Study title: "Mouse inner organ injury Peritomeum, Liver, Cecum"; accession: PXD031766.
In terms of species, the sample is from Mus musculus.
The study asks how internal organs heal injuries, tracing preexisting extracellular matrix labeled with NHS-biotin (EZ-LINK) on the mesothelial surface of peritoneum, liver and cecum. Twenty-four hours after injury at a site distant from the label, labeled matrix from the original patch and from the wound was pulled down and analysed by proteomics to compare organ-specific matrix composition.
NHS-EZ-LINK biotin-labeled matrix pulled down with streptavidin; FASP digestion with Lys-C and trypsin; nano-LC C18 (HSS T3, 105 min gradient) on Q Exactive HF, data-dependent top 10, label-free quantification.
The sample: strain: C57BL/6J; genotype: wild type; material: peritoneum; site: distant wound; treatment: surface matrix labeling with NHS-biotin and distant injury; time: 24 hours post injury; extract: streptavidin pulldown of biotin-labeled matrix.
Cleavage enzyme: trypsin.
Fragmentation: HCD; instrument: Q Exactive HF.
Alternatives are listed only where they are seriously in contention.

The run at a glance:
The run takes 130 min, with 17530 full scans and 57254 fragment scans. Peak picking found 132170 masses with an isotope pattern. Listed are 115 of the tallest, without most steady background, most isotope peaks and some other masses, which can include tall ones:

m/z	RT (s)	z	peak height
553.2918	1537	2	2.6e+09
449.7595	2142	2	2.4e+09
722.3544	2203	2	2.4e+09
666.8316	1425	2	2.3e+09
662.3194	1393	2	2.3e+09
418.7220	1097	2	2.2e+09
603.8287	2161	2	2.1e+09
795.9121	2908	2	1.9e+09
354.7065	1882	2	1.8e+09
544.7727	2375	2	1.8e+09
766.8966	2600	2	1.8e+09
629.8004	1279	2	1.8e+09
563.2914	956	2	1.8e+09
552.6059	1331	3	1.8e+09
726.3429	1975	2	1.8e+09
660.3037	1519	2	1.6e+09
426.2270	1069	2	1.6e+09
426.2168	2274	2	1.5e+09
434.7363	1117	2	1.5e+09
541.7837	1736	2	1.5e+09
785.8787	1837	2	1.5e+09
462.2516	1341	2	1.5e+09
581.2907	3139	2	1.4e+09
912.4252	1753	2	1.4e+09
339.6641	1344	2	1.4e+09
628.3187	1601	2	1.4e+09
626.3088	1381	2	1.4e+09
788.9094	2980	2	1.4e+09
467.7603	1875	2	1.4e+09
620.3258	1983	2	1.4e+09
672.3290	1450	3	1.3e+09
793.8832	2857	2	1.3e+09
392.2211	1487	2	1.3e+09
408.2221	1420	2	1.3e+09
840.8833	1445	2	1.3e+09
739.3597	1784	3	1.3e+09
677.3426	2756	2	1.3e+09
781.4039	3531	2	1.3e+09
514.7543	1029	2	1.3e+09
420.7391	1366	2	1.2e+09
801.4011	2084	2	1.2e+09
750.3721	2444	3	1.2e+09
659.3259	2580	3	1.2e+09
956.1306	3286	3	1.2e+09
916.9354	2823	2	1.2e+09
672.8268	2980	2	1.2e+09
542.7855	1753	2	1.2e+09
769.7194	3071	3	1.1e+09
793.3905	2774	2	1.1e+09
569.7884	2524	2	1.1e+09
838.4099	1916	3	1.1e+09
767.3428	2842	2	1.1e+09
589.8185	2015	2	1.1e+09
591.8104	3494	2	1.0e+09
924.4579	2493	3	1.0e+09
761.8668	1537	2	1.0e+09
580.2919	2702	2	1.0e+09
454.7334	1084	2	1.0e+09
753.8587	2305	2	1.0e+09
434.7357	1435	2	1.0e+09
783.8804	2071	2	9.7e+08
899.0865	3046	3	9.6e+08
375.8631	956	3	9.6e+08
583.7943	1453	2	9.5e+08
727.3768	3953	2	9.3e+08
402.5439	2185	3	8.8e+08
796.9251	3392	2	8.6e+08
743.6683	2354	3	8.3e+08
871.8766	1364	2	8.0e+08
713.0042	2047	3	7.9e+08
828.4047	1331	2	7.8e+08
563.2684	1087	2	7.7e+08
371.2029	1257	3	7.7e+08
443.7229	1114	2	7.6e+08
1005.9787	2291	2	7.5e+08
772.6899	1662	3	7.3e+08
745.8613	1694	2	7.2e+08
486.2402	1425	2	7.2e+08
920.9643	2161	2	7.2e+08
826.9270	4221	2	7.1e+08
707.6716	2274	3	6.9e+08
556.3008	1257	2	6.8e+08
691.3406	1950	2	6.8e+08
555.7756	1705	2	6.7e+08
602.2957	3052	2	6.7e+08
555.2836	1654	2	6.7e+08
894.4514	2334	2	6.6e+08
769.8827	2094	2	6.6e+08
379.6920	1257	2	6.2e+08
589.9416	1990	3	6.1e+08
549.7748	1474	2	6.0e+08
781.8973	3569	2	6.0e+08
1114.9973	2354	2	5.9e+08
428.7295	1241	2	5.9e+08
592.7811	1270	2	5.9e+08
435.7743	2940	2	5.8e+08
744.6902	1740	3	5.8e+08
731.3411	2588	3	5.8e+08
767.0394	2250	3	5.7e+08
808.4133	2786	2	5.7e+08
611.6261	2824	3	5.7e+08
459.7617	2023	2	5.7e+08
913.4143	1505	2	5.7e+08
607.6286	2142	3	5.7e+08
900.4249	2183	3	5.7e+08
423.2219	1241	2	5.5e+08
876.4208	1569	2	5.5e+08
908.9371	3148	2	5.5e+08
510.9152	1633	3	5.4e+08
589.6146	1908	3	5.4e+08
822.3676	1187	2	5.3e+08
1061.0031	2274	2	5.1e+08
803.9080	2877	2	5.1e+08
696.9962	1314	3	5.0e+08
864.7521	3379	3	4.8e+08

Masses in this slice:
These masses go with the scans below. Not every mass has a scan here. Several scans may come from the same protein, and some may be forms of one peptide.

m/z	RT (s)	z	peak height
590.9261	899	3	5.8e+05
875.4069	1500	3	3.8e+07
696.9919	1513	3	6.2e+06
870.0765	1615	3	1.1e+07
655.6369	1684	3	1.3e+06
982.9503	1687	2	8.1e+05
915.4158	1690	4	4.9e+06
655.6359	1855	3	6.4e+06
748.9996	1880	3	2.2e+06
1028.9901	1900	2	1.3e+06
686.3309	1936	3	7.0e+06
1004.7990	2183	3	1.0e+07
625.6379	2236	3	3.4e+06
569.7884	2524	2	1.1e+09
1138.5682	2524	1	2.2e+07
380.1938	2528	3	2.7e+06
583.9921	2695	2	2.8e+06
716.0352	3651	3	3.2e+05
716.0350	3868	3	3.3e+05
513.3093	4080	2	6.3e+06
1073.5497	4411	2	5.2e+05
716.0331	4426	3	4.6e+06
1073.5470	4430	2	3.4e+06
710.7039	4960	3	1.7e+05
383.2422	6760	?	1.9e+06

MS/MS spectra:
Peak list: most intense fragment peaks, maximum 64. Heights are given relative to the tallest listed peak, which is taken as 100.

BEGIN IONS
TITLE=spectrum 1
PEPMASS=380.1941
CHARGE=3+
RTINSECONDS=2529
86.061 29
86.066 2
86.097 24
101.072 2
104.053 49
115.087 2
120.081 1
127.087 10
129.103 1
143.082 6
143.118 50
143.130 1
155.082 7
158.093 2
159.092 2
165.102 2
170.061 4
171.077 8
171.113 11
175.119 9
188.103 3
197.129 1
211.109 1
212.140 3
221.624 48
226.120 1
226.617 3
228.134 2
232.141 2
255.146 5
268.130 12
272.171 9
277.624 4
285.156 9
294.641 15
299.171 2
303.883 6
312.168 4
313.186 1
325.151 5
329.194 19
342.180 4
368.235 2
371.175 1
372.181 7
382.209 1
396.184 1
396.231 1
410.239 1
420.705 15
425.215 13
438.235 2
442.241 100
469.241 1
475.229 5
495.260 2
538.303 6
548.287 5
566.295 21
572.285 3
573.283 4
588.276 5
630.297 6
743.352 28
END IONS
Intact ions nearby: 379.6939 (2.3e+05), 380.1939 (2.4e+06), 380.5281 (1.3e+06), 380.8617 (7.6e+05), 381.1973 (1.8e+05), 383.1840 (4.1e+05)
Assignment: GLAGPP[+15.9949]GMP[+15.9949]GPR
Estimated probability: 90%
From: Collagen alpha-1(III) chain (Col3a1, P08121)
Peak identities: 442.241 y(4); 143.118 a(2); 104.053 Imm-M; 221.624 y(4)++; 743.352 y(7); 86.097 Imm-L/I; 566.295 b(7); 329.194 y(3); 420.705 y(8)++; 425.215 y(4)-NH3; 268.130 int GPP[+15.9949]; 171.113 b(2); 127.087 int GP-CO; 272.171 y(2); 175.119 y(1); 171.077 int P[+15.9949]G; 155.082 int GP; 372.181 y(7)++; 630.297 y(6); 143.082 int P[+15.9949]G-CO; 548.287 b(7)-H2O; 255.146 y(2)-NH3; 325.151 int GPP[+15.9949]G; 312.168 y(3)-NH3; 573.283 y(5); 299.171 b(4); 165.102 y(3)++; 158.093 y(1)-NH3; 211.109 int PP[+15.9949]; 226.120 int AGP

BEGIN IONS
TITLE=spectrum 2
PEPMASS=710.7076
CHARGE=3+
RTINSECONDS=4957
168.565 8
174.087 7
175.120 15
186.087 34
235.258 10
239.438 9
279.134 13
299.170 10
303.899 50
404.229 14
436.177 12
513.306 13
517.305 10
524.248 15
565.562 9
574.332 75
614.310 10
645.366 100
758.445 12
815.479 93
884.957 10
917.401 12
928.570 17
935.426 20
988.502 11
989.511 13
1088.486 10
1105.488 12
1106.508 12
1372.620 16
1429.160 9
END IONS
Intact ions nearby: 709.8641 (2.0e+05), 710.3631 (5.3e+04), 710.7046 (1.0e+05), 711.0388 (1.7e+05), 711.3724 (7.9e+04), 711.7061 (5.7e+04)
Assignment: GPP[+15.9949]GAQGPP[+15.9949]GSP[+15.9949]GPLGIAGLTGAR
Estimated probability: 35%
From: Collagen alpha-1(III) chain (Col3a1, P08121), if the peptide is right
Peak identities: 645.366 y(7); 815.479 y(9); 574.332 y(6); 186.087 int QG; 935.426 b(11); 928.570 y(10); 175.120 y(1); 524.248 b(6); 404.229 y(4); 513.306 y(11)++; 917.401 b(11)-H2O; 758.445 y(8); 1105.488 b(13); 988.502 y(22)++; 1088.486 b(13)-NH3; 517.305 y(5); 299.170 int GIAG

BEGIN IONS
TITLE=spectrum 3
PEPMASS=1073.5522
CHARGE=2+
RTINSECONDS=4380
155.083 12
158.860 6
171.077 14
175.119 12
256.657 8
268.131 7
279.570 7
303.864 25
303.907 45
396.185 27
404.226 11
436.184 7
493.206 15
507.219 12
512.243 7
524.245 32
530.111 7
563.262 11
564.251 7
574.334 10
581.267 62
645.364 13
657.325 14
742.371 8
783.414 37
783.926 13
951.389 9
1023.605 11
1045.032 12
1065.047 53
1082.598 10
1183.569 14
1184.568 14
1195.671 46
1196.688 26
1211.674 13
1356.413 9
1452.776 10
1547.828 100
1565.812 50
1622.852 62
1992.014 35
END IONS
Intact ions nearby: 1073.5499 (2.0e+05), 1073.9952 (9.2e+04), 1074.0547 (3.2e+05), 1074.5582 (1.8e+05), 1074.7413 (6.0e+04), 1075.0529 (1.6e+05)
Assignment: GPP[+15.9949]GAQGP[+15.9949]P[+15.9949]GSP[+15.9949]GPLGIAGLTGAR
Estimated probability: 60%
From: Collagen alpha-1(III) chain (Col3a1, P08121), if the peptide is right
Peak identities: 1547.828 y(17)-H2O; 1622.852 y(18); 581.267 b(7); 1065.047 precursor-NH3++; 1565.812 y(17); 1195.671 y(13); 783.414 y(17)++; 1992.014 y(22); 524.245 b(6); 396.185 b(5); 171.077 int P[+15.9949]G; 645.364 y(7); 1045.032 y(23)++; 507.219 b(6)-NH3; 175.119 y(1); 155.083 b(2); 563.262 b(7)-H2O; 404.226 y(4); 1452.776 y(16); 574.334 y(6); 564.251 b(7)-NH3; 268.131 b(3)

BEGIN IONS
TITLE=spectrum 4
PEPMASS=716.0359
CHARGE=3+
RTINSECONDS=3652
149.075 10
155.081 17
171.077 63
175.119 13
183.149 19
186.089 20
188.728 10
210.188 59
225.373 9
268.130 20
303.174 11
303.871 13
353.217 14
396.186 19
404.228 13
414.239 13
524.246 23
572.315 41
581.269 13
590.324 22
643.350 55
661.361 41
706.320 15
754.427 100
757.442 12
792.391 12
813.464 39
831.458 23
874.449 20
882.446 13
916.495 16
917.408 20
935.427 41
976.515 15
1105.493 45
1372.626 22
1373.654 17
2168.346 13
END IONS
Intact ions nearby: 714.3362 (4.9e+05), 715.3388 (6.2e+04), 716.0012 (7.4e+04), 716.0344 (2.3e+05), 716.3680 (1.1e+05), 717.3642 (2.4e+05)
Assignment: no reliable match

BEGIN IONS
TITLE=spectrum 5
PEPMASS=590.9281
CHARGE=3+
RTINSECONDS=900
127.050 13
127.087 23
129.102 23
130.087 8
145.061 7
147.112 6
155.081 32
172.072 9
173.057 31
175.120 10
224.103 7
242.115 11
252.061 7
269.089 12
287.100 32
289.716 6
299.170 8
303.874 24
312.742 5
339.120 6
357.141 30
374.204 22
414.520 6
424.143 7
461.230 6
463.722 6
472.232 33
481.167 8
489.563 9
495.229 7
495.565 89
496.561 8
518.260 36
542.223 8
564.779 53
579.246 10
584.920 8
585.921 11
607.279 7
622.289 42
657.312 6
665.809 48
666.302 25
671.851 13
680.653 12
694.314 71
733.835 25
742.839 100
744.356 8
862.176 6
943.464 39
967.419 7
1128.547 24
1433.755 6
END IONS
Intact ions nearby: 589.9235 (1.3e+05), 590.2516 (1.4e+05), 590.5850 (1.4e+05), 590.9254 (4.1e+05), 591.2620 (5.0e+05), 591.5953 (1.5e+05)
Assignment: DGNPGSDGQPGRDGSP[+15.9949]GGK
Estimated probability: 70%
From: Collagen alpha-1(III) chain (Col3a1, P08121), if the peptide is right
Peak identities: 742.839 y(16)++; 495.565 y(16)+++; 694.314 y(15)++; 564.779 y(12)++; 665.809 y(14)++; 622.289 y(13)++; 943.464 y(10); 518.260 y(6); 472.232 y(10)++; 287.100 b(3); 155.081 int PG; 173.057 b(2); 357.141 int PGSD; 733.835 y(16)-H2O++; 1128.547 y(12); 127.087 int PG-CO; 129.102 y(1)-H2O; 374.204 y(4); 269.089 b(3)-H2O; 242.115 int PGS; 172.072 int GN; 542.223 int PGSDGQ; 584.920 precursor-H2O+++; 130.087 y(1)-NH3; 145.061 a(2); 424.143 b(5)-NH3; 224.103 int PGS-H2O; 147.112 y(1); 461.230 y(5); 463.722 y(10)-NH3++

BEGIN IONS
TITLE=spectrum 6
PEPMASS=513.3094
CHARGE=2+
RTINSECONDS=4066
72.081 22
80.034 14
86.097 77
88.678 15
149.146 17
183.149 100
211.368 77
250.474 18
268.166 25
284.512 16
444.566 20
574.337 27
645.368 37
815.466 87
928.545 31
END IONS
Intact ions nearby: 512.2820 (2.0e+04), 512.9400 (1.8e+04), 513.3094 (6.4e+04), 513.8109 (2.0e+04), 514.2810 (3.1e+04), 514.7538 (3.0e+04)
Assignment: PLGIAGLTGAR
Estimated probability: 99%
From: Collagen alpha-1(III) chain (Col3a1, P08121)
Peak identities: 183.149 a(2); 815.466 y(9); 86.097 Imm-L/I; 645.368 y(7); 928.545 y(10); 574.337 y(6); 268.166 b(3)

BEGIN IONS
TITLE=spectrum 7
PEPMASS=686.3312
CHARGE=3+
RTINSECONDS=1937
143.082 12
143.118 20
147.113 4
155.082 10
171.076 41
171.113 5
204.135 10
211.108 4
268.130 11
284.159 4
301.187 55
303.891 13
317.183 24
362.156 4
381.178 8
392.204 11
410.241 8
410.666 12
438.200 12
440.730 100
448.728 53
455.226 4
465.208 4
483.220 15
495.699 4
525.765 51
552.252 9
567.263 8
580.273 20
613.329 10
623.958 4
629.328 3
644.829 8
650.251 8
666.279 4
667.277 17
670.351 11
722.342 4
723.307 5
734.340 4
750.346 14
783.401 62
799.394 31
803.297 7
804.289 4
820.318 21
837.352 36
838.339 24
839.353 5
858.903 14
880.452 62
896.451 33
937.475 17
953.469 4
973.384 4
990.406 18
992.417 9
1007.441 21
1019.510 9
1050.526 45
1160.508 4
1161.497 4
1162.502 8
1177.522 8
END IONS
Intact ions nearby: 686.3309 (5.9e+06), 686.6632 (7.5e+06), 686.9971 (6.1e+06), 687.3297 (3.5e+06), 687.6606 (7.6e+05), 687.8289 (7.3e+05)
Assignment: GLP[+15.9949]GPP[+15.9949]GNNGNP[+15.9949]GPP[+15.9949]GPSGAPGK
Estimated probability: 65%
From: Collagen alpha-1(III) chain (Col3a1, P08121), if the peptide is right
Peak identities: 440.730 y(10)++; 783.401 y(9); 880.452 y(10); 301.187 y(3); 525.765 y(12)++; 1050.526 y(12); 171.076 int P[+15.9949]G; 143.118 a(2); 937.475 y(11); 483.220 int P[+15.9949]GPSGA; 858.903 y(19)++; 143.082 int P[+15.9949]G-CO; 438.200 int P[+15.9949]GPP[+15.9949]G; 392.204 y(9)++; 670.351 y(8); 268.130 int P[+15.9949]GP; 613.329 y(7); 204.135 y(2); 155.082 int GP; 1177.522 b(13); 381.178 int P[+15.9949]GPP[+15.9949]; 171.113 b(2); 147.113 y(1); 211.108 int PP[+15.9949]; 1160.508 b(13)-NH3; 722.342 b(8); 284.159 b(3)

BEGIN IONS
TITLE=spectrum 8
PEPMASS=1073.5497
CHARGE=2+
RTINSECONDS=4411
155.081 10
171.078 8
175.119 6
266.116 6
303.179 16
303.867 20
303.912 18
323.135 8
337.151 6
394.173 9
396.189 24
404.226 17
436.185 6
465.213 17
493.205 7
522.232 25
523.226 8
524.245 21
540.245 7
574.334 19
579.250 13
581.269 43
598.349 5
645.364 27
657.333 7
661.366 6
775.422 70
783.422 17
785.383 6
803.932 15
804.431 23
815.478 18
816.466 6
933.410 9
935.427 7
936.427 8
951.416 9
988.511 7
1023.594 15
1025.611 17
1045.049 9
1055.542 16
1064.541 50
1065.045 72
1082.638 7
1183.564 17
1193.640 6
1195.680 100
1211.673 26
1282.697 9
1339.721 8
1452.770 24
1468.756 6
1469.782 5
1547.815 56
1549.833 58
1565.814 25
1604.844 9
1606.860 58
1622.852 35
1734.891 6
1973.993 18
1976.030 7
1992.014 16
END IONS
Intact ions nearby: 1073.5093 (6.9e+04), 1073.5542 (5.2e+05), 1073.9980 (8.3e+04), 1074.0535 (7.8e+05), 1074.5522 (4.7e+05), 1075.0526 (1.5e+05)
Compared with scan 6, this peptide measures about 1120.48 Da heavier. The peaks in common include that scan's y(6), y(7) and y(9).
Assignment: GP[+15.9949]P[+15.9949]GAQGPP[+15.9949]GSP[+15.9949]GPLGIAGLTGAR
Estimated probability: 75%
From: Collagen alpha-1(III) chain (Col3a1, P08121), if the peptide is right
Peak identities: 1195.680 y(13); 1065.045 precursor-NH3++; 775.422 y(17)++; 1549.833 y(17); 1606.860 y(18); 1064.541 precursor-H2O++; 645.364 y(7); 522.232 b(6)-H2O; 396.189 int QGPP[+15.9949]; 1452.770 y(16); 804.431 y(18)++ isotope; 524.245 int P[+15.9949]GAQGP; 574.334 y(6); 815.478 y(9); 404.226 y(4); 1025.611 y(11); 303.179 y(3); 803.932 y(18)++; 579.250 b(7)-H2O; 155.081 int GP; 1045.049 y(23)++; 951.416 b(11); 394.173 b(5)-H2O; 1282.697 y(14); 933.410 b(11)-H2O; 171.078 b(2); 1339.721 y(15); 323.135 b(4)-H2O; 540.245 b(6); 1082.638 y(12); 988.511 y(22)++; 1976.030 y(22); 175.119 y(1); 266.116 b(3)-H2O; 1734.891 y(19); 661.366 y(15)-H2O++; 598.349 y(13)++

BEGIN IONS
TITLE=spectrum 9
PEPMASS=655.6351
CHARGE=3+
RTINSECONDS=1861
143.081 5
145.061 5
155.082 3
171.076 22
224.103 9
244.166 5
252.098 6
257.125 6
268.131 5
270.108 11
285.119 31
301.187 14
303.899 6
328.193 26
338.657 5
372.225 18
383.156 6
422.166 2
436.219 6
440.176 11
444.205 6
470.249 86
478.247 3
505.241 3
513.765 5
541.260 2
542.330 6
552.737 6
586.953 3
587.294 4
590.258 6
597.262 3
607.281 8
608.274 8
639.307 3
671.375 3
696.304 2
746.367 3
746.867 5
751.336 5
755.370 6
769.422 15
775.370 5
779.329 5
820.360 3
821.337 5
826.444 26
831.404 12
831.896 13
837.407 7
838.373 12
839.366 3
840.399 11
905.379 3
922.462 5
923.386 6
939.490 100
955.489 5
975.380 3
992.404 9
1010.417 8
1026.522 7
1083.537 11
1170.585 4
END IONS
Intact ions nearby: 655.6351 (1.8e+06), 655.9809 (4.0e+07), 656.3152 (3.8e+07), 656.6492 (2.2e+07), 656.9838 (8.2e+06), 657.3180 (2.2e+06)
Assignment: DGPP[+15.9949]GP[+15.9949]AGNSGSP[+15.9949]GNP[+15.9949]GIAGPK
Estimated probability: 75%
From: Collagen alpha-1(III) chain (Col3a1, P08121), if the peptide is right
Peak identities: 939.490 y(10); 470.249 y(10)++; 285.119 int P[+15.9949]GN; 328.193 y(7)++; 826.444 y(9); 171.076 int P[+15.9949]G; 372.225 y(4); 769.422 y(8); 301.187 y(3); 270.108 b(3); 1083.537 y(12); 440.176 b(5); 1026.522 y(11); 542.330 y(6); 383.156 b(4); 252.098 b(3)-H2O; 145.061 a(2); 268.131 int GPP[+15.9949]; 143.081 int P[+15.9949]G-CO; 922.462 y(10)-NH3; 244.166 y(2); 513.765 y(11)++; 1170.585 y(13); 155.082 int GP; 422.166 b(5)-H2O

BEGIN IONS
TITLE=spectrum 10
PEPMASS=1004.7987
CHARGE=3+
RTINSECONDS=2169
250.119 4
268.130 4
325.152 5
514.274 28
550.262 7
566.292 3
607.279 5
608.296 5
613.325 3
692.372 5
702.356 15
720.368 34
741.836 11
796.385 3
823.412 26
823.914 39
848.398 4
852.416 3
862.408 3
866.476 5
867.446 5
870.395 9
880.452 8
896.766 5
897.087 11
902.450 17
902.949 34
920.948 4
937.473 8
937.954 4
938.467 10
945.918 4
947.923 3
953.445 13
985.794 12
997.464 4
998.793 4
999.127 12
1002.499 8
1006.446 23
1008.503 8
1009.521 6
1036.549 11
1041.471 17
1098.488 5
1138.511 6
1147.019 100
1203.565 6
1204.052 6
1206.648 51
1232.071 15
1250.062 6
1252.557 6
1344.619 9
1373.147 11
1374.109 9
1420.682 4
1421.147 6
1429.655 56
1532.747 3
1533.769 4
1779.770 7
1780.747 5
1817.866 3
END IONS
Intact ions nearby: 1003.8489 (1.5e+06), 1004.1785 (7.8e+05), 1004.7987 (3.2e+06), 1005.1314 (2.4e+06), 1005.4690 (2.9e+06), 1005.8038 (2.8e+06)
Assignment: GPP[+15.9949]GPQGLPGQP[+15.9949]GTAGEP[+15.9949]GRDGNPGSDGQPGR
Estimated probability: 35%
From: Collagen alpha-1(III) chain (Col3a1, P08121), if the peptide is right
Peak identities: 1147.019 y(24)++; 1429.655 y(30)++; 720.368 b(8); 514.274 y(5); 1006.446 b(22)-NH3++; 1041.471 y(11); 702.356 b(8)-H2O; 1232.071 y(26)++; 953.445 y(30)+++; 985.794 y(31)+++; 999.127 precursor-NH3+++; 741.836 y(15)++; 1373.147 y(29)++; 1344.619 y(28)++; 870.395 y(9); 1002.499 b(11); 550.262 b(6); 1138.511 y(24)-NH3++; 1421.147 y(30)-NH3++; 1250.062 b(27)++; 1203.565 y(25)++; 607.279 b(7); 1098.488 y(23)++; 325.152 b(4); 692.372 a(8); 998.793 precursor-H2O+++; 268.130 b(3); 250.119 b(3)-H2O; 566.292 int P[+15.9949]GPQGL

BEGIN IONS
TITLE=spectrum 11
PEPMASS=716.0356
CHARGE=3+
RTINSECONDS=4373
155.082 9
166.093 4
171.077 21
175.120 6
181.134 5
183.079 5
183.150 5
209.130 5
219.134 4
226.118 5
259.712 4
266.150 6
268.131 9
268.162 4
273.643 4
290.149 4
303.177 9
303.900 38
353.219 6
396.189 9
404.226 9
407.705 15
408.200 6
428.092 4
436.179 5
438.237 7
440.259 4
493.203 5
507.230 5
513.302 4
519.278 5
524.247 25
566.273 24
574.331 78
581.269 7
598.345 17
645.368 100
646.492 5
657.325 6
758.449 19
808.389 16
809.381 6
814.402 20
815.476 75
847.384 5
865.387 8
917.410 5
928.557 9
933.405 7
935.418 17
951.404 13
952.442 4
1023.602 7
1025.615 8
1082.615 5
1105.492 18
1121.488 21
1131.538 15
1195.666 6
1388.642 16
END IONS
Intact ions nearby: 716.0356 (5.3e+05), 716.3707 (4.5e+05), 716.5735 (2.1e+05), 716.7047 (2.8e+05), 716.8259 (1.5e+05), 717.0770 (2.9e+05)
Compared with scan 6, this peptide measures about 1120.48 Da heavier. The peaks in common include scan 6's y(6), y(7), y(9) and y(10). Moved by the same mass: scan 6's b(3) to 1388.642 (b(16) here).
Assignment: GPP[+15.9949]GAQGP[+15.9949]P[+15.9949]GSP[+15.9949]GPLGIAGLTGAR
Estimated probability: 65%
Could also be: GP[+15.9949]PGAQGP[+15.9949]P[+15.9949]GSP[+15.9949]GPLGIAGLTGAR (prob. 5%)
These differ only in where the modification sits.
From: Collagen alpha-1(III) chain (Col3a1, P08121), if the peptide is right
Peak identities (first sequence): 645.368 y(7); 574.331 y(6); 815.476 y(9); 524.247 b(6); 171.077 int P[+15.9949]G; 1121.488 b(13); 758.449 y(8); 598.345 y(13)++; 1388.642 b(16); 951.404 b(11); 396.189 b(5); 303.177 y(3); 928.557 y(10); 404.226 y(4); 268.131 b(3); 155.082 b(2); 1025.615 y(11); 438.237 int P[+15.9949]GPLG; 933.405 b(11)-H2O; 581.269 b(7); 175.120 y(1); 1195.666 y(13); 513.302 y(11)++

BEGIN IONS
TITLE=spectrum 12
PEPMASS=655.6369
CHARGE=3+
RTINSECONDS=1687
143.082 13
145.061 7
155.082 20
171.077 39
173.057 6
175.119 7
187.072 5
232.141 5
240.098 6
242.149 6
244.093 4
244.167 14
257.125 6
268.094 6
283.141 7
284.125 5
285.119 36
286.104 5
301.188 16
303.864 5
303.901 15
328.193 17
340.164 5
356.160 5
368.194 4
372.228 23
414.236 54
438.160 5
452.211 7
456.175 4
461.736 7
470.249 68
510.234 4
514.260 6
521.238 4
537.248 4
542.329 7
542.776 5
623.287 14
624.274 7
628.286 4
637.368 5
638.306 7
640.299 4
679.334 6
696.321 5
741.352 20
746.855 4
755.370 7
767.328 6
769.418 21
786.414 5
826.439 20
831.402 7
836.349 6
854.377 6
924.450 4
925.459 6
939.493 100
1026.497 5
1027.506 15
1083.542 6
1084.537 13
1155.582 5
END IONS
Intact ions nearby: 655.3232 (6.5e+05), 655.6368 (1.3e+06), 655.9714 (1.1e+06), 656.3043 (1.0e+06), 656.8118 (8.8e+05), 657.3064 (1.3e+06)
Assignment: DGP[+15.9949]P[+15.9949]GPAGNSGSP[+15.9949]GNP[+15.9949]GIAGPK
Estimated probability: 75%
From: Collagen alpha-1(III) chain (Col3a1, P08121), if the peptide is right
Peak identities: 939.493 y(10); 470.249 y(10)++; 171.077 int GP[+15.9949]; 285.119 int P[+15.9949]GN; 372.228 y(4); 769.418 y(8); 826.439 y(9); 155.082 int GP; 328.193 y(7)++; 301.188 y(3); 244.167 y(2); 143.082 int GP[+15.9949]-CO; 461.736 y(10)-NH3++; 145.061 a(2); 755.370 y(17)++; 542.329 y(6); 624.274 b(7); 831.402 y(19)-H2O++; 283.141 int GPAG; 1083.542 y(12); 173.057 b(2); 268.094 b(3)-H2O; 242.149 int GIA; 284.125 int GP[+15.9949]P[+15.9949]; 438.160 b(5)-H2O; 340.164 int PAGN; 286.104 b(3); 510.234 int P[+15.9949]GPAGN; 746.855 y(17)-NH3++; 456.175 b(5)

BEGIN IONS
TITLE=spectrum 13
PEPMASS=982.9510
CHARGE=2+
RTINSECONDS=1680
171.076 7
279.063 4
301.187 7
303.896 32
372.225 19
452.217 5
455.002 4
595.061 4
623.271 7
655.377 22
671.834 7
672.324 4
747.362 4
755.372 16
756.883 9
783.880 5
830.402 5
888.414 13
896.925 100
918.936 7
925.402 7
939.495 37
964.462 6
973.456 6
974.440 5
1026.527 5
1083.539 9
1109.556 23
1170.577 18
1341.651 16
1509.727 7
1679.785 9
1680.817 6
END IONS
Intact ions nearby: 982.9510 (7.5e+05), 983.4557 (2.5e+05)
Assignment: DGP[+15.9949]P[+15.9949]GPAGNSGSP[+15.9949]GNP[+15.9949]GIAGPK
Estimated probability: 75%
From: Collagen alpha-1(III) chain (Col3a1, P08121), if the peptide is right
Peak identities: 896.925 y(20)++; 939.495 y(10); 655.377 y(7); 372.225 y(4); 1170.577 y(13); 1341.651 y(15); 755.372 y(17)++; 888.414 y(20)-NH3++; 1679.785 y(19); 1083.539 y(12); 301.187 y(3); 171.076 int GP[+15.9949]; 1509.727 y(17); 1026.527 y(11); 974.440 precursor-NH3++; 452.217 int P[+15.9949]P[+15.9949]GPA; 783.880 y(18)++

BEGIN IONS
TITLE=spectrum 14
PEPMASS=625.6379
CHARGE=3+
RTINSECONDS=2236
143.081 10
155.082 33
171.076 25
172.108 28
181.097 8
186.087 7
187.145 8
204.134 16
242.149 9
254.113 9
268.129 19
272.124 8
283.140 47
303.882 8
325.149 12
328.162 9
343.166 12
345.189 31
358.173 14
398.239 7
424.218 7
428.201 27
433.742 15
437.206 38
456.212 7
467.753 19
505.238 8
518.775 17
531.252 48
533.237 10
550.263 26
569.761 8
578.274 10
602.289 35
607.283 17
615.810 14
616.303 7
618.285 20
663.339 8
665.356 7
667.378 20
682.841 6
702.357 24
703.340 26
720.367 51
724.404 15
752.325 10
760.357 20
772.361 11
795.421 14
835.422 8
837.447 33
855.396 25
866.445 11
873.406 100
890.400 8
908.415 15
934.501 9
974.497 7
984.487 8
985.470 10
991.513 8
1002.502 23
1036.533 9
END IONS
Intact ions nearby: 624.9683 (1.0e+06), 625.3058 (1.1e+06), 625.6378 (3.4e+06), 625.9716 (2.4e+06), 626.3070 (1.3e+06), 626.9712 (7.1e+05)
Assignment: GPP[+15.9949]GPQGLPGQP[+15.9949]GTAGEP[+15.9949]GR
Estimated probability: 65%
From: Collagen alpha-1(III) chain (Col3a1, P08121), if the peptide is right
Peak identities: 873.406 y(9); 720.367 b(8); 531.252 y(5); 283.140 int GPQ; 437.206 y(9)++; 602.289 y(6); 155.082 b(2); 345.189 y(3); 428.201 y(9)-H2O++; 550.263 b(6); 703.340 y(7); 171.076 int P[+15.9949]G; 855.396 y(9)-H2O; 702.357 b(8)-H2O; 1002.502 b(11); 760.357 y(8); 268.129 b(3); 607.283 b(7); 325.149 b(4); 343.166 y(7)-H2O++; 143.081 int P[+15.9949]G-CO; 533.237 b(6)-NH3; 578.274 y(12)++; 985.470 b(11)-NH3; 328.162 y(3)-NH3; 254.113 int P[+15.9949]GT-H2O; 569.761 y(12)-NH3++; 272.124 int P[+15.9949]GT; 984.487 b(11)-H2O; 186.087 int QG

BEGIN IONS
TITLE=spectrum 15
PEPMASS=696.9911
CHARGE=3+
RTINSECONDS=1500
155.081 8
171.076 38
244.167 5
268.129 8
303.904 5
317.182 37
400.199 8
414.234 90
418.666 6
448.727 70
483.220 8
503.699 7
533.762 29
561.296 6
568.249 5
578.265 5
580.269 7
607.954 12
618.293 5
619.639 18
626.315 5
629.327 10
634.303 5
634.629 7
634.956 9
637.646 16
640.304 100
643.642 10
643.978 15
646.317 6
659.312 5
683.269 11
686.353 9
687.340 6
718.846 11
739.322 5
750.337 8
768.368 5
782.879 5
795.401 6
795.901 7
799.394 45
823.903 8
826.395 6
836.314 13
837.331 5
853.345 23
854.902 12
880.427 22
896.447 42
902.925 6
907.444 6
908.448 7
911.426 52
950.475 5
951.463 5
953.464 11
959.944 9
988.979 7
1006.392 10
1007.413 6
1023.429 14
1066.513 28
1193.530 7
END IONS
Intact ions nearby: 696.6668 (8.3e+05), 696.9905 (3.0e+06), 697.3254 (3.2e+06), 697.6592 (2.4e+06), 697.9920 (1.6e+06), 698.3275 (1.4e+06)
Assignment: GLP[+15.9949]GP[+15.9949]P[+15.9949]GNNGNP[+15.9949]GPP[+15.9949]GPSGAP[+15.9949]GK
Estimated probability: 35%
From: Collagen alpha-1(III) chain (Col3a1, P08121), if the peptide is right
Peak identities: 448.727 y(10)++; 799.394 y(9); 896.447 y(10); 317.182 y(3); 533.762 y(12)++; 1066.513 y(12); 1023.429 b(11); 953.464 y(11); 629.327 y(7); 686.353 y(8); 959.944 y(21)++; 400.199 y(9)++; 268.129 int P[+15.9949]GP; 483.220 int P[+15.9949]GPSGA; 1193.530 b(13)

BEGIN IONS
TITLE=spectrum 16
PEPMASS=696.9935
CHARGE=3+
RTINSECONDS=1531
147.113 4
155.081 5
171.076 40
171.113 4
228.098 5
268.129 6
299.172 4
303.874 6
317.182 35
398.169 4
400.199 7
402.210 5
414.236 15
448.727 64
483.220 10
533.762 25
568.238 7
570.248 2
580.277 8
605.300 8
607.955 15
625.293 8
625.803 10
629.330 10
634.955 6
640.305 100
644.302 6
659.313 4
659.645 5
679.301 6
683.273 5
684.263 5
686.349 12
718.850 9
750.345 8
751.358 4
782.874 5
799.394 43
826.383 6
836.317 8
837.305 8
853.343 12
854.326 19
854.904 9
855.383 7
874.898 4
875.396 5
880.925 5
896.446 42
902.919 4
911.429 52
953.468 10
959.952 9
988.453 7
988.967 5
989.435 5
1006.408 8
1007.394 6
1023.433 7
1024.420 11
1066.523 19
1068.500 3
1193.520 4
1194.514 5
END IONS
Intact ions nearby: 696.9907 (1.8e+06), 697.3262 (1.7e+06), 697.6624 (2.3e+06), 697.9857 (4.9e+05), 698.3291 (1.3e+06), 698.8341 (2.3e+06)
Assignment: GLP[+15.9949]GP[+15.9949]P[+15.9949]GNNGNP[+15.9949]GPP[+15.9949]GPSGAP[+15.9949]GK
Estimated probability: 35%
From: Collagen alpha-1(III) chain (Col3a1, P08121), if the peptide is right
Peak identities: 448.727 y(10)++; 799.394 y(9); 896.446 y(10); 317.182 y(3); 533.762 y(12)++; 1066.523 y(12); 686.349 y(8); 953.468 y(11); 483.220 int P[+15.9949]GPSGA; 629.330 y(7); 400.199 y(9)++; 568.238 int P[+15.9949]GP[+15.9949]P[+15.9949]GN; 268.129 int P[+15.9949]GP; 875.396 y(19)++ isotope; 1194.514 b(13) isotope; 874.898 y(19)++; 398.169 int P[+15.9949]P[+15.9949]GN; 1193.520 b(13); 147.113 y(1); 299.172 y(3)-H2O; 171.113 b(2)

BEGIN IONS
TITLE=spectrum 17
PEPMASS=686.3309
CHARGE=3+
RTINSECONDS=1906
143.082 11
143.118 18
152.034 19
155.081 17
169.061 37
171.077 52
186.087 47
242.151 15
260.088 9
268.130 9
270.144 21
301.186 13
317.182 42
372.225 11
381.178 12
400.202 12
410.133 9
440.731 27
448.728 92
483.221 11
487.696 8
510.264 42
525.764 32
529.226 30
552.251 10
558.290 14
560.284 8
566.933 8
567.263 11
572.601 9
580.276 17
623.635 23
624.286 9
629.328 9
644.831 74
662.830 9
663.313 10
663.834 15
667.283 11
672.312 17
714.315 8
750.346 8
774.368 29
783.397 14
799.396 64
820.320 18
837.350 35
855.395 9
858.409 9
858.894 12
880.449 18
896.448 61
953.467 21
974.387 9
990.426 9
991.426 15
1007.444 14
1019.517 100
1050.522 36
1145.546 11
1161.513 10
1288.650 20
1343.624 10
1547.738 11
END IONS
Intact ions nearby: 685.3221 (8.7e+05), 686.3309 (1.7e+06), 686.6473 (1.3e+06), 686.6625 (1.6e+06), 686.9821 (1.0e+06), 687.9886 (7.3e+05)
Assignment: GLP[+15.9949]GPP[+15.9949]GNNGNPGPP[+15.9949]GPSGAP[+15.9949]GK
Estimated probability: 30%
From: Collagen alpha-1(III) chain (Col3a1, P08121), if the peptide is right
Peak identities: 448.728 y(10)++; 799.396 y(9); 896.448 y(10); 317.182 y(3); 1050.522 y(12); 525.764 y(12)++; 953.467 y(11); 143.118 a(2); 1007.444 b(11); 381.178 int P[+15.9949]GPP[+15.9949]; 858.894 y(19)++; 400.202 y(9)++; 483.221 int P[+15.9949]GPSGA; 629.328 y(7); 990.426 b(11)-NH3; 268.130 int P[+15.9949]GP

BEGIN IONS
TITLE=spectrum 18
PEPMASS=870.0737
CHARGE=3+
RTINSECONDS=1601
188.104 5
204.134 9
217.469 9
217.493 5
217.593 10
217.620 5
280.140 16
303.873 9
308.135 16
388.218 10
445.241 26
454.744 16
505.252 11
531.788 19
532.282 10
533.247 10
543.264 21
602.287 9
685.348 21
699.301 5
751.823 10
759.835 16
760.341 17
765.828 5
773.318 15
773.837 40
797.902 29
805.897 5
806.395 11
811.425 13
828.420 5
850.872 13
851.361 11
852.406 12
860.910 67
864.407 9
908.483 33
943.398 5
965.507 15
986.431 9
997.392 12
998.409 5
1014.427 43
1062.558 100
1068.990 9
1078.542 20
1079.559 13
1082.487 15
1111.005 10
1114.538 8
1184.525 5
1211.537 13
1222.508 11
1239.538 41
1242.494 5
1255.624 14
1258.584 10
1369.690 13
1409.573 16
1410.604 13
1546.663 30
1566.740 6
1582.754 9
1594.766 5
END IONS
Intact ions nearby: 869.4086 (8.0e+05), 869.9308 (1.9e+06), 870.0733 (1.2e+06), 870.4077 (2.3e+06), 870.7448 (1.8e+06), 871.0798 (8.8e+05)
Assignment: GDRGENGSP[+15.9949]GAPGAP[+15.9949]GHPGPP[+15.9949]GPVGPSGK
Estimated probability: 35%
From: Collagen alpha-1(III) chain (Col3a1, P08121), if the peptide is right
Peak identities: 1062.558 y(12); 1014.427 b(11); 1239.538 b(14); 773.837 b(17)++; 908.483 y(10); 1546.663 b(17); 797.902 y(18)++; 445.241 y(5); 685.348 y(15)++; 531.788 y(12)++; 308.135 int P[+15.9949]GH; 454.744 y(10)++; 965.507 y(11); 773.318 b(8); 1082.487 b(24)++; 811.425 y(9); 1369.690 y(15); 850.872 b(19)++; 1211.537 a(14); 997.392 b(11)-NH3; 1222.508 b(14)-NH3; 533.247 int PGAP[+15.9949]GH; 1111.005 b(25)++; 388.218 y(4); 204.134 y(2); 986.431 a(11); 864.407 precursor-NH3+++; 943.398 b(10)

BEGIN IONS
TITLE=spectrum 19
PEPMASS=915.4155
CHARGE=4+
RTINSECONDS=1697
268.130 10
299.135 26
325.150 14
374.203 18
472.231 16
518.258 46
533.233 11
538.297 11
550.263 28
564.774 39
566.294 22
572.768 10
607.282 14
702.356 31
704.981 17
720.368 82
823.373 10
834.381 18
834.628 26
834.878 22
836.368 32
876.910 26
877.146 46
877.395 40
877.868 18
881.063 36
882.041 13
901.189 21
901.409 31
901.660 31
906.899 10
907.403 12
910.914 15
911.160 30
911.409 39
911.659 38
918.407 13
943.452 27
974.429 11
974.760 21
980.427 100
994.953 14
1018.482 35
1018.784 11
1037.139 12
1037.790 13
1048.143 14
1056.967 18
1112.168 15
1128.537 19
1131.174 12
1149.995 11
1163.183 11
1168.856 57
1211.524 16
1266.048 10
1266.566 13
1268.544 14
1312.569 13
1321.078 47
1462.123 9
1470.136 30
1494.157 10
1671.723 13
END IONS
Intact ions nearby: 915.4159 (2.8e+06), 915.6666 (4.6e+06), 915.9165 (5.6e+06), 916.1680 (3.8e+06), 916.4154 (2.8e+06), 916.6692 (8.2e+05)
Assignment: GPP[+15.9949]GPQGLP[+15.9949]GQP[+15.9949]GTAGEP[+15.9949]GRDGNP[+15.9949]GSDGQPGRDGSP[+15.9949]GGK
Estimated probability: 35%
From: Collagen alpha-1(III) chain (Col3a1, P08121), if the peptide is right
Peak identities: 980.427 y(31)+++; 720.368 b(8); 1168.856 y(37)+++; 1321.078 y(28)++; 518.258 y(6); 911.409 precursor-NH3++++ isotope; 564.774 y(12)++; 911.659 precursor-NH3++++ 2nd isotope; 881.063 y(28)+++; 1018.482 b(11); 836.368 y(18)++; 702.356 b(8)-H2O; 911.160 precursor-NH3++++; 1470.136 y(31)++; 550.263 b(6); 943.452 y(10); 299.135 int P[+15.9949]GQ; 566.294 int P[+15.9949]GPQGL; 1128.537 y(12); 374.203 y(4); 1056.967 y(22)++; 704.981 y(22)+++; 472.231 y(10)++; 910.914 precursor-H2O++++; 1112.168 y(35)+++; 325.150 b(4); 607.282 b(7); 1312.569 y(14)-H2O; 1671.723 y(18); 1037.139 y(33)+++; 1131.174 y(36)+++; 533.233 b(6)-NH3; 1149.995 y(24)++; 268.130 b(3); 1266.048 b(27)++

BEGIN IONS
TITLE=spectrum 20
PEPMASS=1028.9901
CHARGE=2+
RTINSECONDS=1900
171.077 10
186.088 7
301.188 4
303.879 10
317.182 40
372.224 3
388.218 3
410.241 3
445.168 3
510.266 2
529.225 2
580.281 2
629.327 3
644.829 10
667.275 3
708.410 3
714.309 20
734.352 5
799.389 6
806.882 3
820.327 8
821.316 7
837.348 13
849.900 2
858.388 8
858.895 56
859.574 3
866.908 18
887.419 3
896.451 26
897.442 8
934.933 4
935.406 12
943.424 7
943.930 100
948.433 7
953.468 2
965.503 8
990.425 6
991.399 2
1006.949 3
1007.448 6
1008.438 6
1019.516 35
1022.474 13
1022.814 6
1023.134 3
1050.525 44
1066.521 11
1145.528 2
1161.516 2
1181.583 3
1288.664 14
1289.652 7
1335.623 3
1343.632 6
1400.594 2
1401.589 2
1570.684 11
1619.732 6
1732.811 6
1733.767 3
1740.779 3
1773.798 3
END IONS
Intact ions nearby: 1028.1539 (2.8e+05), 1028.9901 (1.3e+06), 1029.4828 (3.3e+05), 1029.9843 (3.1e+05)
Assignment: GLP[+15.9949]GPP[+15.9949]GNNGNPGPP[+15.9949]GPSGAP[+15.9949]GK
Estimated probability: 75%
From: Collagen alpha-1(III) chain (Col3a1, P08121), if the peptide is right
Peak identities: 943.930 y(21)++; 858.895 y(19)++; 1050.525 y(12); 317.182 y(3); 896.451 y(10); 935.406 y(21)-NH3++; 171.077 int P[+15.9949]G; 799.389 y(9); 1619.732 y(18); 1007.448 b(11); 990.425 b(11)-NH3; 934.933 y(21)-H2O++; 629.327 y(7); 388.218 y(4); 1335.623 y(15); 887.419 y(20)++; 1773.798 y(20); 1740.779 b(20); 1161.516 b(13); 953.468 y(11); 849.900 y(19)-H2O++

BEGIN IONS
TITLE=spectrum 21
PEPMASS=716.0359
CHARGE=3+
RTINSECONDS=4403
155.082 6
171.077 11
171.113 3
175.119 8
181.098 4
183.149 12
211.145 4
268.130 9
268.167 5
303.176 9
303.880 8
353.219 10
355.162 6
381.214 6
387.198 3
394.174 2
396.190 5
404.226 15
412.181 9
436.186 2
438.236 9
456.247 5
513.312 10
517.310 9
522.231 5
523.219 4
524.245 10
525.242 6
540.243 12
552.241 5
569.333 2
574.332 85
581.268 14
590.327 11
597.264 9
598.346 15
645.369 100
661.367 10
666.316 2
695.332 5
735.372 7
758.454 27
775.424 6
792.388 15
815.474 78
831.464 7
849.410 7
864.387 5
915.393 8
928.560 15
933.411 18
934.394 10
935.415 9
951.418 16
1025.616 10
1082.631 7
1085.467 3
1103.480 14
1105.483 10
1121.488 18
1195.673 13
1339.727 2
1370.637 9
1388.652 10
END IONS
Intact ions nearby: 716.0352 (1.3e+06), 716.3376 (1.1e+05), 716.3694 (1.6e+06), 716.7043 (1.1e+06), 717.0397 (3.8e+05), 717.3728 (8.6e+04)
Relative to scan 6, the neutral mass is about 1120.48 Da heavier. The peaks in common include scan 6's y(6), y(7), y(9) and y(10). Moved by the same mass: scan 6's b(3) to 1388.652 (b(16) here).
Assignment: GP[+15.9949]P[+15.9949]GAQGPP[+15.9949]GSP[+15.9949]GPLGIAGLTGAR
Estimated probability: 60%
From: Collagen alpha-1(III) chain (Col3a1, P08121), if the peptide is right
Peak identities: 645.369 y(7); 574.332 y(6); 815.474 y(9); 758.454 y(8); 1121.488 b(13); 933.411 b(11)-H2O; 951.418 b(11); 598.346 y(13)++; 404.226 y(4); 928.560 y(10); 1103.480 b(13)-H2O; 1195.673 y(13); 540.243 b(6); 183.149 int PL-CO; 171.077 b(2); 513.312 y(11)++; 524.245 int P[+15.9949]GAQGP; 934.394 b(11)-NH3; 1025.616 y(11); 1388.652 b(16); 661.367 y(15)-H2O++; 517.310 y(5); 268.130 int GPP[+15.9949]; 412.181 b(5); 303.176 y(3); 438.236 int P[+15.9949]GPLG; 1370.637 b(16)-H2O; 597.264 b(7); 175.119 y(1); 1082.631 y(12); 775.424 y(17)++; 155.082 int GP; 381.214 int P[+15.9949]GPL; 355.162 int P[+15.9949]P[+15.9949]GA; 864.387 b(10); 522.231 b(6)-H2O; 268.167 int GPL; 396.190 int QGPP[+15.9949]; 211.145 int PL; 523.219 b(6)-NH3; 171.113 int LG; 387.198 y(4)-NH3; 394.174 b(5)-H2O; 1339.727 y(15)

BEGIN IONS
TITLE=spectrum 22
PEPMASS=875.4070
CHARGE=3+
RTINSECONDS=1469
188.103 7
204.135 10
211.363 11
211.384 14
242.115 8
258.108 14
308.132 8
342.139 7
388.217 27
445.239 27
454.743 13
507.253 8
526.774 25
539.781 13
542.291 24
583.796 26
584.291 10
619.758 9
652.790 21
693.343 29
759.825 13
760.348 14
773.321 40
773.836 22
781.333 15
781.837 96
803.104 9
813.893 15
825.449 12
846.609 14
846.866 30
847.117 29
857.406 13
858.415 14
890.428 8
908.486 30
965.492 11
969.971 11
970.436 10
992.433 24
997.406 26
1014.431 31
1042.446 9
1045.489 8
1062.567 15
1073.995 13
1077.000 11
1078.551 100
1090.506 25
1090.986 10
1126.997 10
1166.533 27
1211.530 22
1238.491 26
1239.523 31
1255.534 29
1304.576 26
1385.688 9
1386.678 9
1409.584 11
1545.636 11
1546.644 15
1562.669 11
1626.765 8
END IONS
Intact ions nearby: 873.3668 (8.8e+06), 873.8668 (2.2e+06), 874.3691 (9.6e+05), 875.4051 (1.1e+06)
Assignment: GDRGENGSP[+15.9949]GAPGAP[+15.9949]GHP[+15.9949]GPP[+15.9949]GPVGPSGK
Estimated probability: 20%
Could also be: GDRGENGSPGAP[+15.9949]GAP[+15.9949]GHP[+15.9949]GPP[+15.9949]GPVGPSGK (prob. 15%)
These differ only in where the modification sits.
From: Collagen alpha-1(III) chain (Col3a1, P08121), if the peptide is right
Peak identities (first sequence): 1078.551 y(12); 773.321 b(8); 1014.431 b(11); 1239.523 b(14); 908.486 y(10); 693.343 y(15)++; 388.217 y(4); 445.239 y(5); 997.406 b(11)-NH3; 1090.506 b(24)++; 992.433 b(22)++; 773.836 b(17)++; 1546.644 b(17); 258.108 int GSP[+15.9949]; 454.743 y(10)++; 539.781 y(12)++; 965.492 y(11); 1409.584 b(16); 969.971 y(22)++; 204.135 y(2); 1385.688 y(15); 242.115 int P[+15.9949]GA

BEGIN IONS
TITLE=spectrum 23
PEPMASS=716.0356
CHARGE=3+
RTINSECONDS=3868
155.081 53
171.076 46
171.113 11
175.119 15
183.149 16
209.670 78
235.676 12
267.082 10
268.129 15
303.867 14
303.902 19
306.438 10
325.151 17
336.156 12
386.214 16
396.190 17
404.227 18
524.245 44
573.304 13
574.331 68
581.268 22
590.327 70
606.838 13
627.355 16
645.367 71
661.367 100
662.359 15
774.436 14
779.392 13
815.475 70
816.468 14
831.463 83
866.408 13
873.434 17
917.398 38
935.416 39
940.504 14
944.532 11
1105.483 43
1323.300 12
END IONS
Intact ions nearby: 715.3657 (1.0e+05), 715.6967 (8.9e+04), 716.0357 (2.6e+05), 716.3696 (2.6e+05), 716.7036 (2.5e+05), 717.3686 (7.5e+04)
Against scan 6, this peptide measures about 1120.48 Da heavier. Recurring here: scan 6's y(6), y(7) and y(9).
Assignment: GPP[+15.9949]GAQGPP[+15.9949]GSP[+15.9949]GP[+15.9949]LGIAGLTGAR
Estimated probability: 55%
Could also be: GPP[+15.9949]GAQGP[+15.9949]P[+15.9949]GSP[+15.9949]GPLGIAGLTGAR (prob. 5%)
These differ only in where the modification sits.
From: Collagen alpha-1(III) chain (Col3a1, P08121), if the peptide is right
Peak identities (first sequence): 645.367 y(7); 815.475 y(9); 574.331 y(6); 155.081 b(2); 171.076 int P[+15.9949]G; 524.245 b(6); 1105.483 b(13); 935.416 b(11); 581.268 b(7); 404.227 y(4); 325.151 b(4); 396.190 b(5); 386.214 y(4)-H2O; 627.355 y(7)-H2O; 268.129 b(3); 175.119 y(1); 171.113 int LG

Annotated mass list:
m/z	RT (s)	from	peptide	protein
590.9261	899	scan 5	DGNPGSDGQPGRDGSP[+15.9949]GGK (uncertain)	Col3a1, if the peptide is right
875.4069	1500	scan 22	GDRGENGSP[+15.9949]GAPGAP[+15.9949]GHP[+15.9949]GPP[+15.9949]GPVGPSGK (only a guess)	Col3a1, if the peptide is right
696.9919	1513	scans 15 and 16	GLP[+15.9949]GP[+15.9949]P[+15.9949]GNNGNP[+15.9949]GPP[+15.9949]GPSGAP[+15.9949]GK (only a guess)	Col3a1, if the peptide is right
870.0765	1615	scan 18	GDRGENGSP[+15.9949]GAPGAP[+15.9949]GHPGPP[+15.9949]GPVGPSGK (only a guess)	Col3a1, if the peptide is right
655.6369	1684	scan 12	DGP[+15.9949]P[+15.9949]GPAGNSGSP[+15.9949]GNP[+15.9949]GIAGPK (uncertain)	Col3a1, if the peptide is right
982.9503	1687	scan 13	DGP[+15.9949]P[+15.9949]GPAGNSGSP[+15.9949]GNP[+15.9949]GIAGPK (uncertain)	Col3a1, if the peptide is right
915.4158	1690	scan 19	GPP[+15.9949]GPQGLP[+15.9949]GQP[+15.9949]GTAGEP[+15.9949]GRDGNP[+15.9949]GSDGQPGRDGSP[+15.9949]GGK (only a guess)	Col3a1, if the peptide is right
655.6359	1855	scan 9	DGPP[+15.9949]GP[+15.9949]AGNSGSP[+15.9949]GNP[+15.9949]GIAGPK (uncertain)	Col3a1, if the peptide is right
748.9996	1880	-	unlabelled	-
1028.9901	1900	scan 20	GLP[+15.9949]GPP[+15.9949]GNNGNPGPP[+15.9949]GPSGAP[+15.9949]GK (uncertain)	Col3a1, if the peptide is right
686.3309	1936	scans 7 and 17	GLP[+15.9949]GPP[+15.9949]GNNGNP[+15.9949]GPP[+15.9949]GPSGAPGK (uncertain)	Col3a1, if the peptide is right
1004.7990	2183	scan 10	GPP[+15.9949]GPQGLPGQP[+15.9949]GTAGEP[+15.9949]GRDGNPGSDGQPGR (only a guess)	Col3a1, if the peptide is right
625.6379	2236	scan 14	GPP[+15.9949]GPQGLPGQP[+15.9949]GTAGEP[+15.9949]GR (uncertain)	Col3a1, if the peptide is right
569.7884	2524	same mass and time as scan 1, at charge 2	GLAGPP[+15.9949]GMP[+15.9949]GPR	Col3a1
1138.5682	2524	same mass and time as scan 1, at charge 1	GLAGPP[+15.9949]GMP[+15.9949]GPR	Col3a1
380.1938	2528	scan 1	GLAGPP[+15.9949]GMP[+15.9949]GPR	Col3a1
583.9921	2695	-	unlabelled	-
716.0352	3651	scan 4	unlabelled	-
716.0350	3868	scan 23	GPP[+15.9949]GAQGPP[+15.9949]GSP[+15.9949]GP[+15.9949]LGIAGLTGAR (uncertain)	Col3a1, if the peptide is right
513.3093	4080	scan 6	PLGIAGLTGAR	Col3a1
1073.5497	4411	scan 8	GP[+15.9949]P[+15.9949]GAQGPP[+15.9949]GSP[+15.9949]GPLGIAGLTGAR (uncertain)	Col3a1, if the peptide is right
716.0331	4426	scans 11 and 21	GPP[+15.9949]GAQGP[+15.9949]P[+15.9949]GSP[+15.9949]GPLGIAGLTGAR (uncertain)	Col3a1, if the peptide is right
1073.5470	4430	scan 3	GPP[+15.9949]GAQGP[+15.9949]P[+15.9949]GSP[+15.9949]GPLGIAGLTGAR (uncertain)	Col3a1, if the peptide is right
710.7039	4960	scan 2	GPP[+15.9949]GAQGPP[+15.9949]GSP[+15.9949]GPLGIAGLTGAR (only a guess)	Col3a1, if the peptide is right
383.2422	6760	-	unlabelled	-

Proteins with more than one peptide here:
- Scans 1 and 6: 2 peptides of Collagen alpha-1(III) chain (Col3a1, P08121). These scans cover residues 945-967 of its 1464 residues. Scans 2, 3, 5, 7, 8, 9, 10, 11, 12, 13, 14, 15, 16, 17, 18, 19, 20, 21, 22 and 23 may belong here too.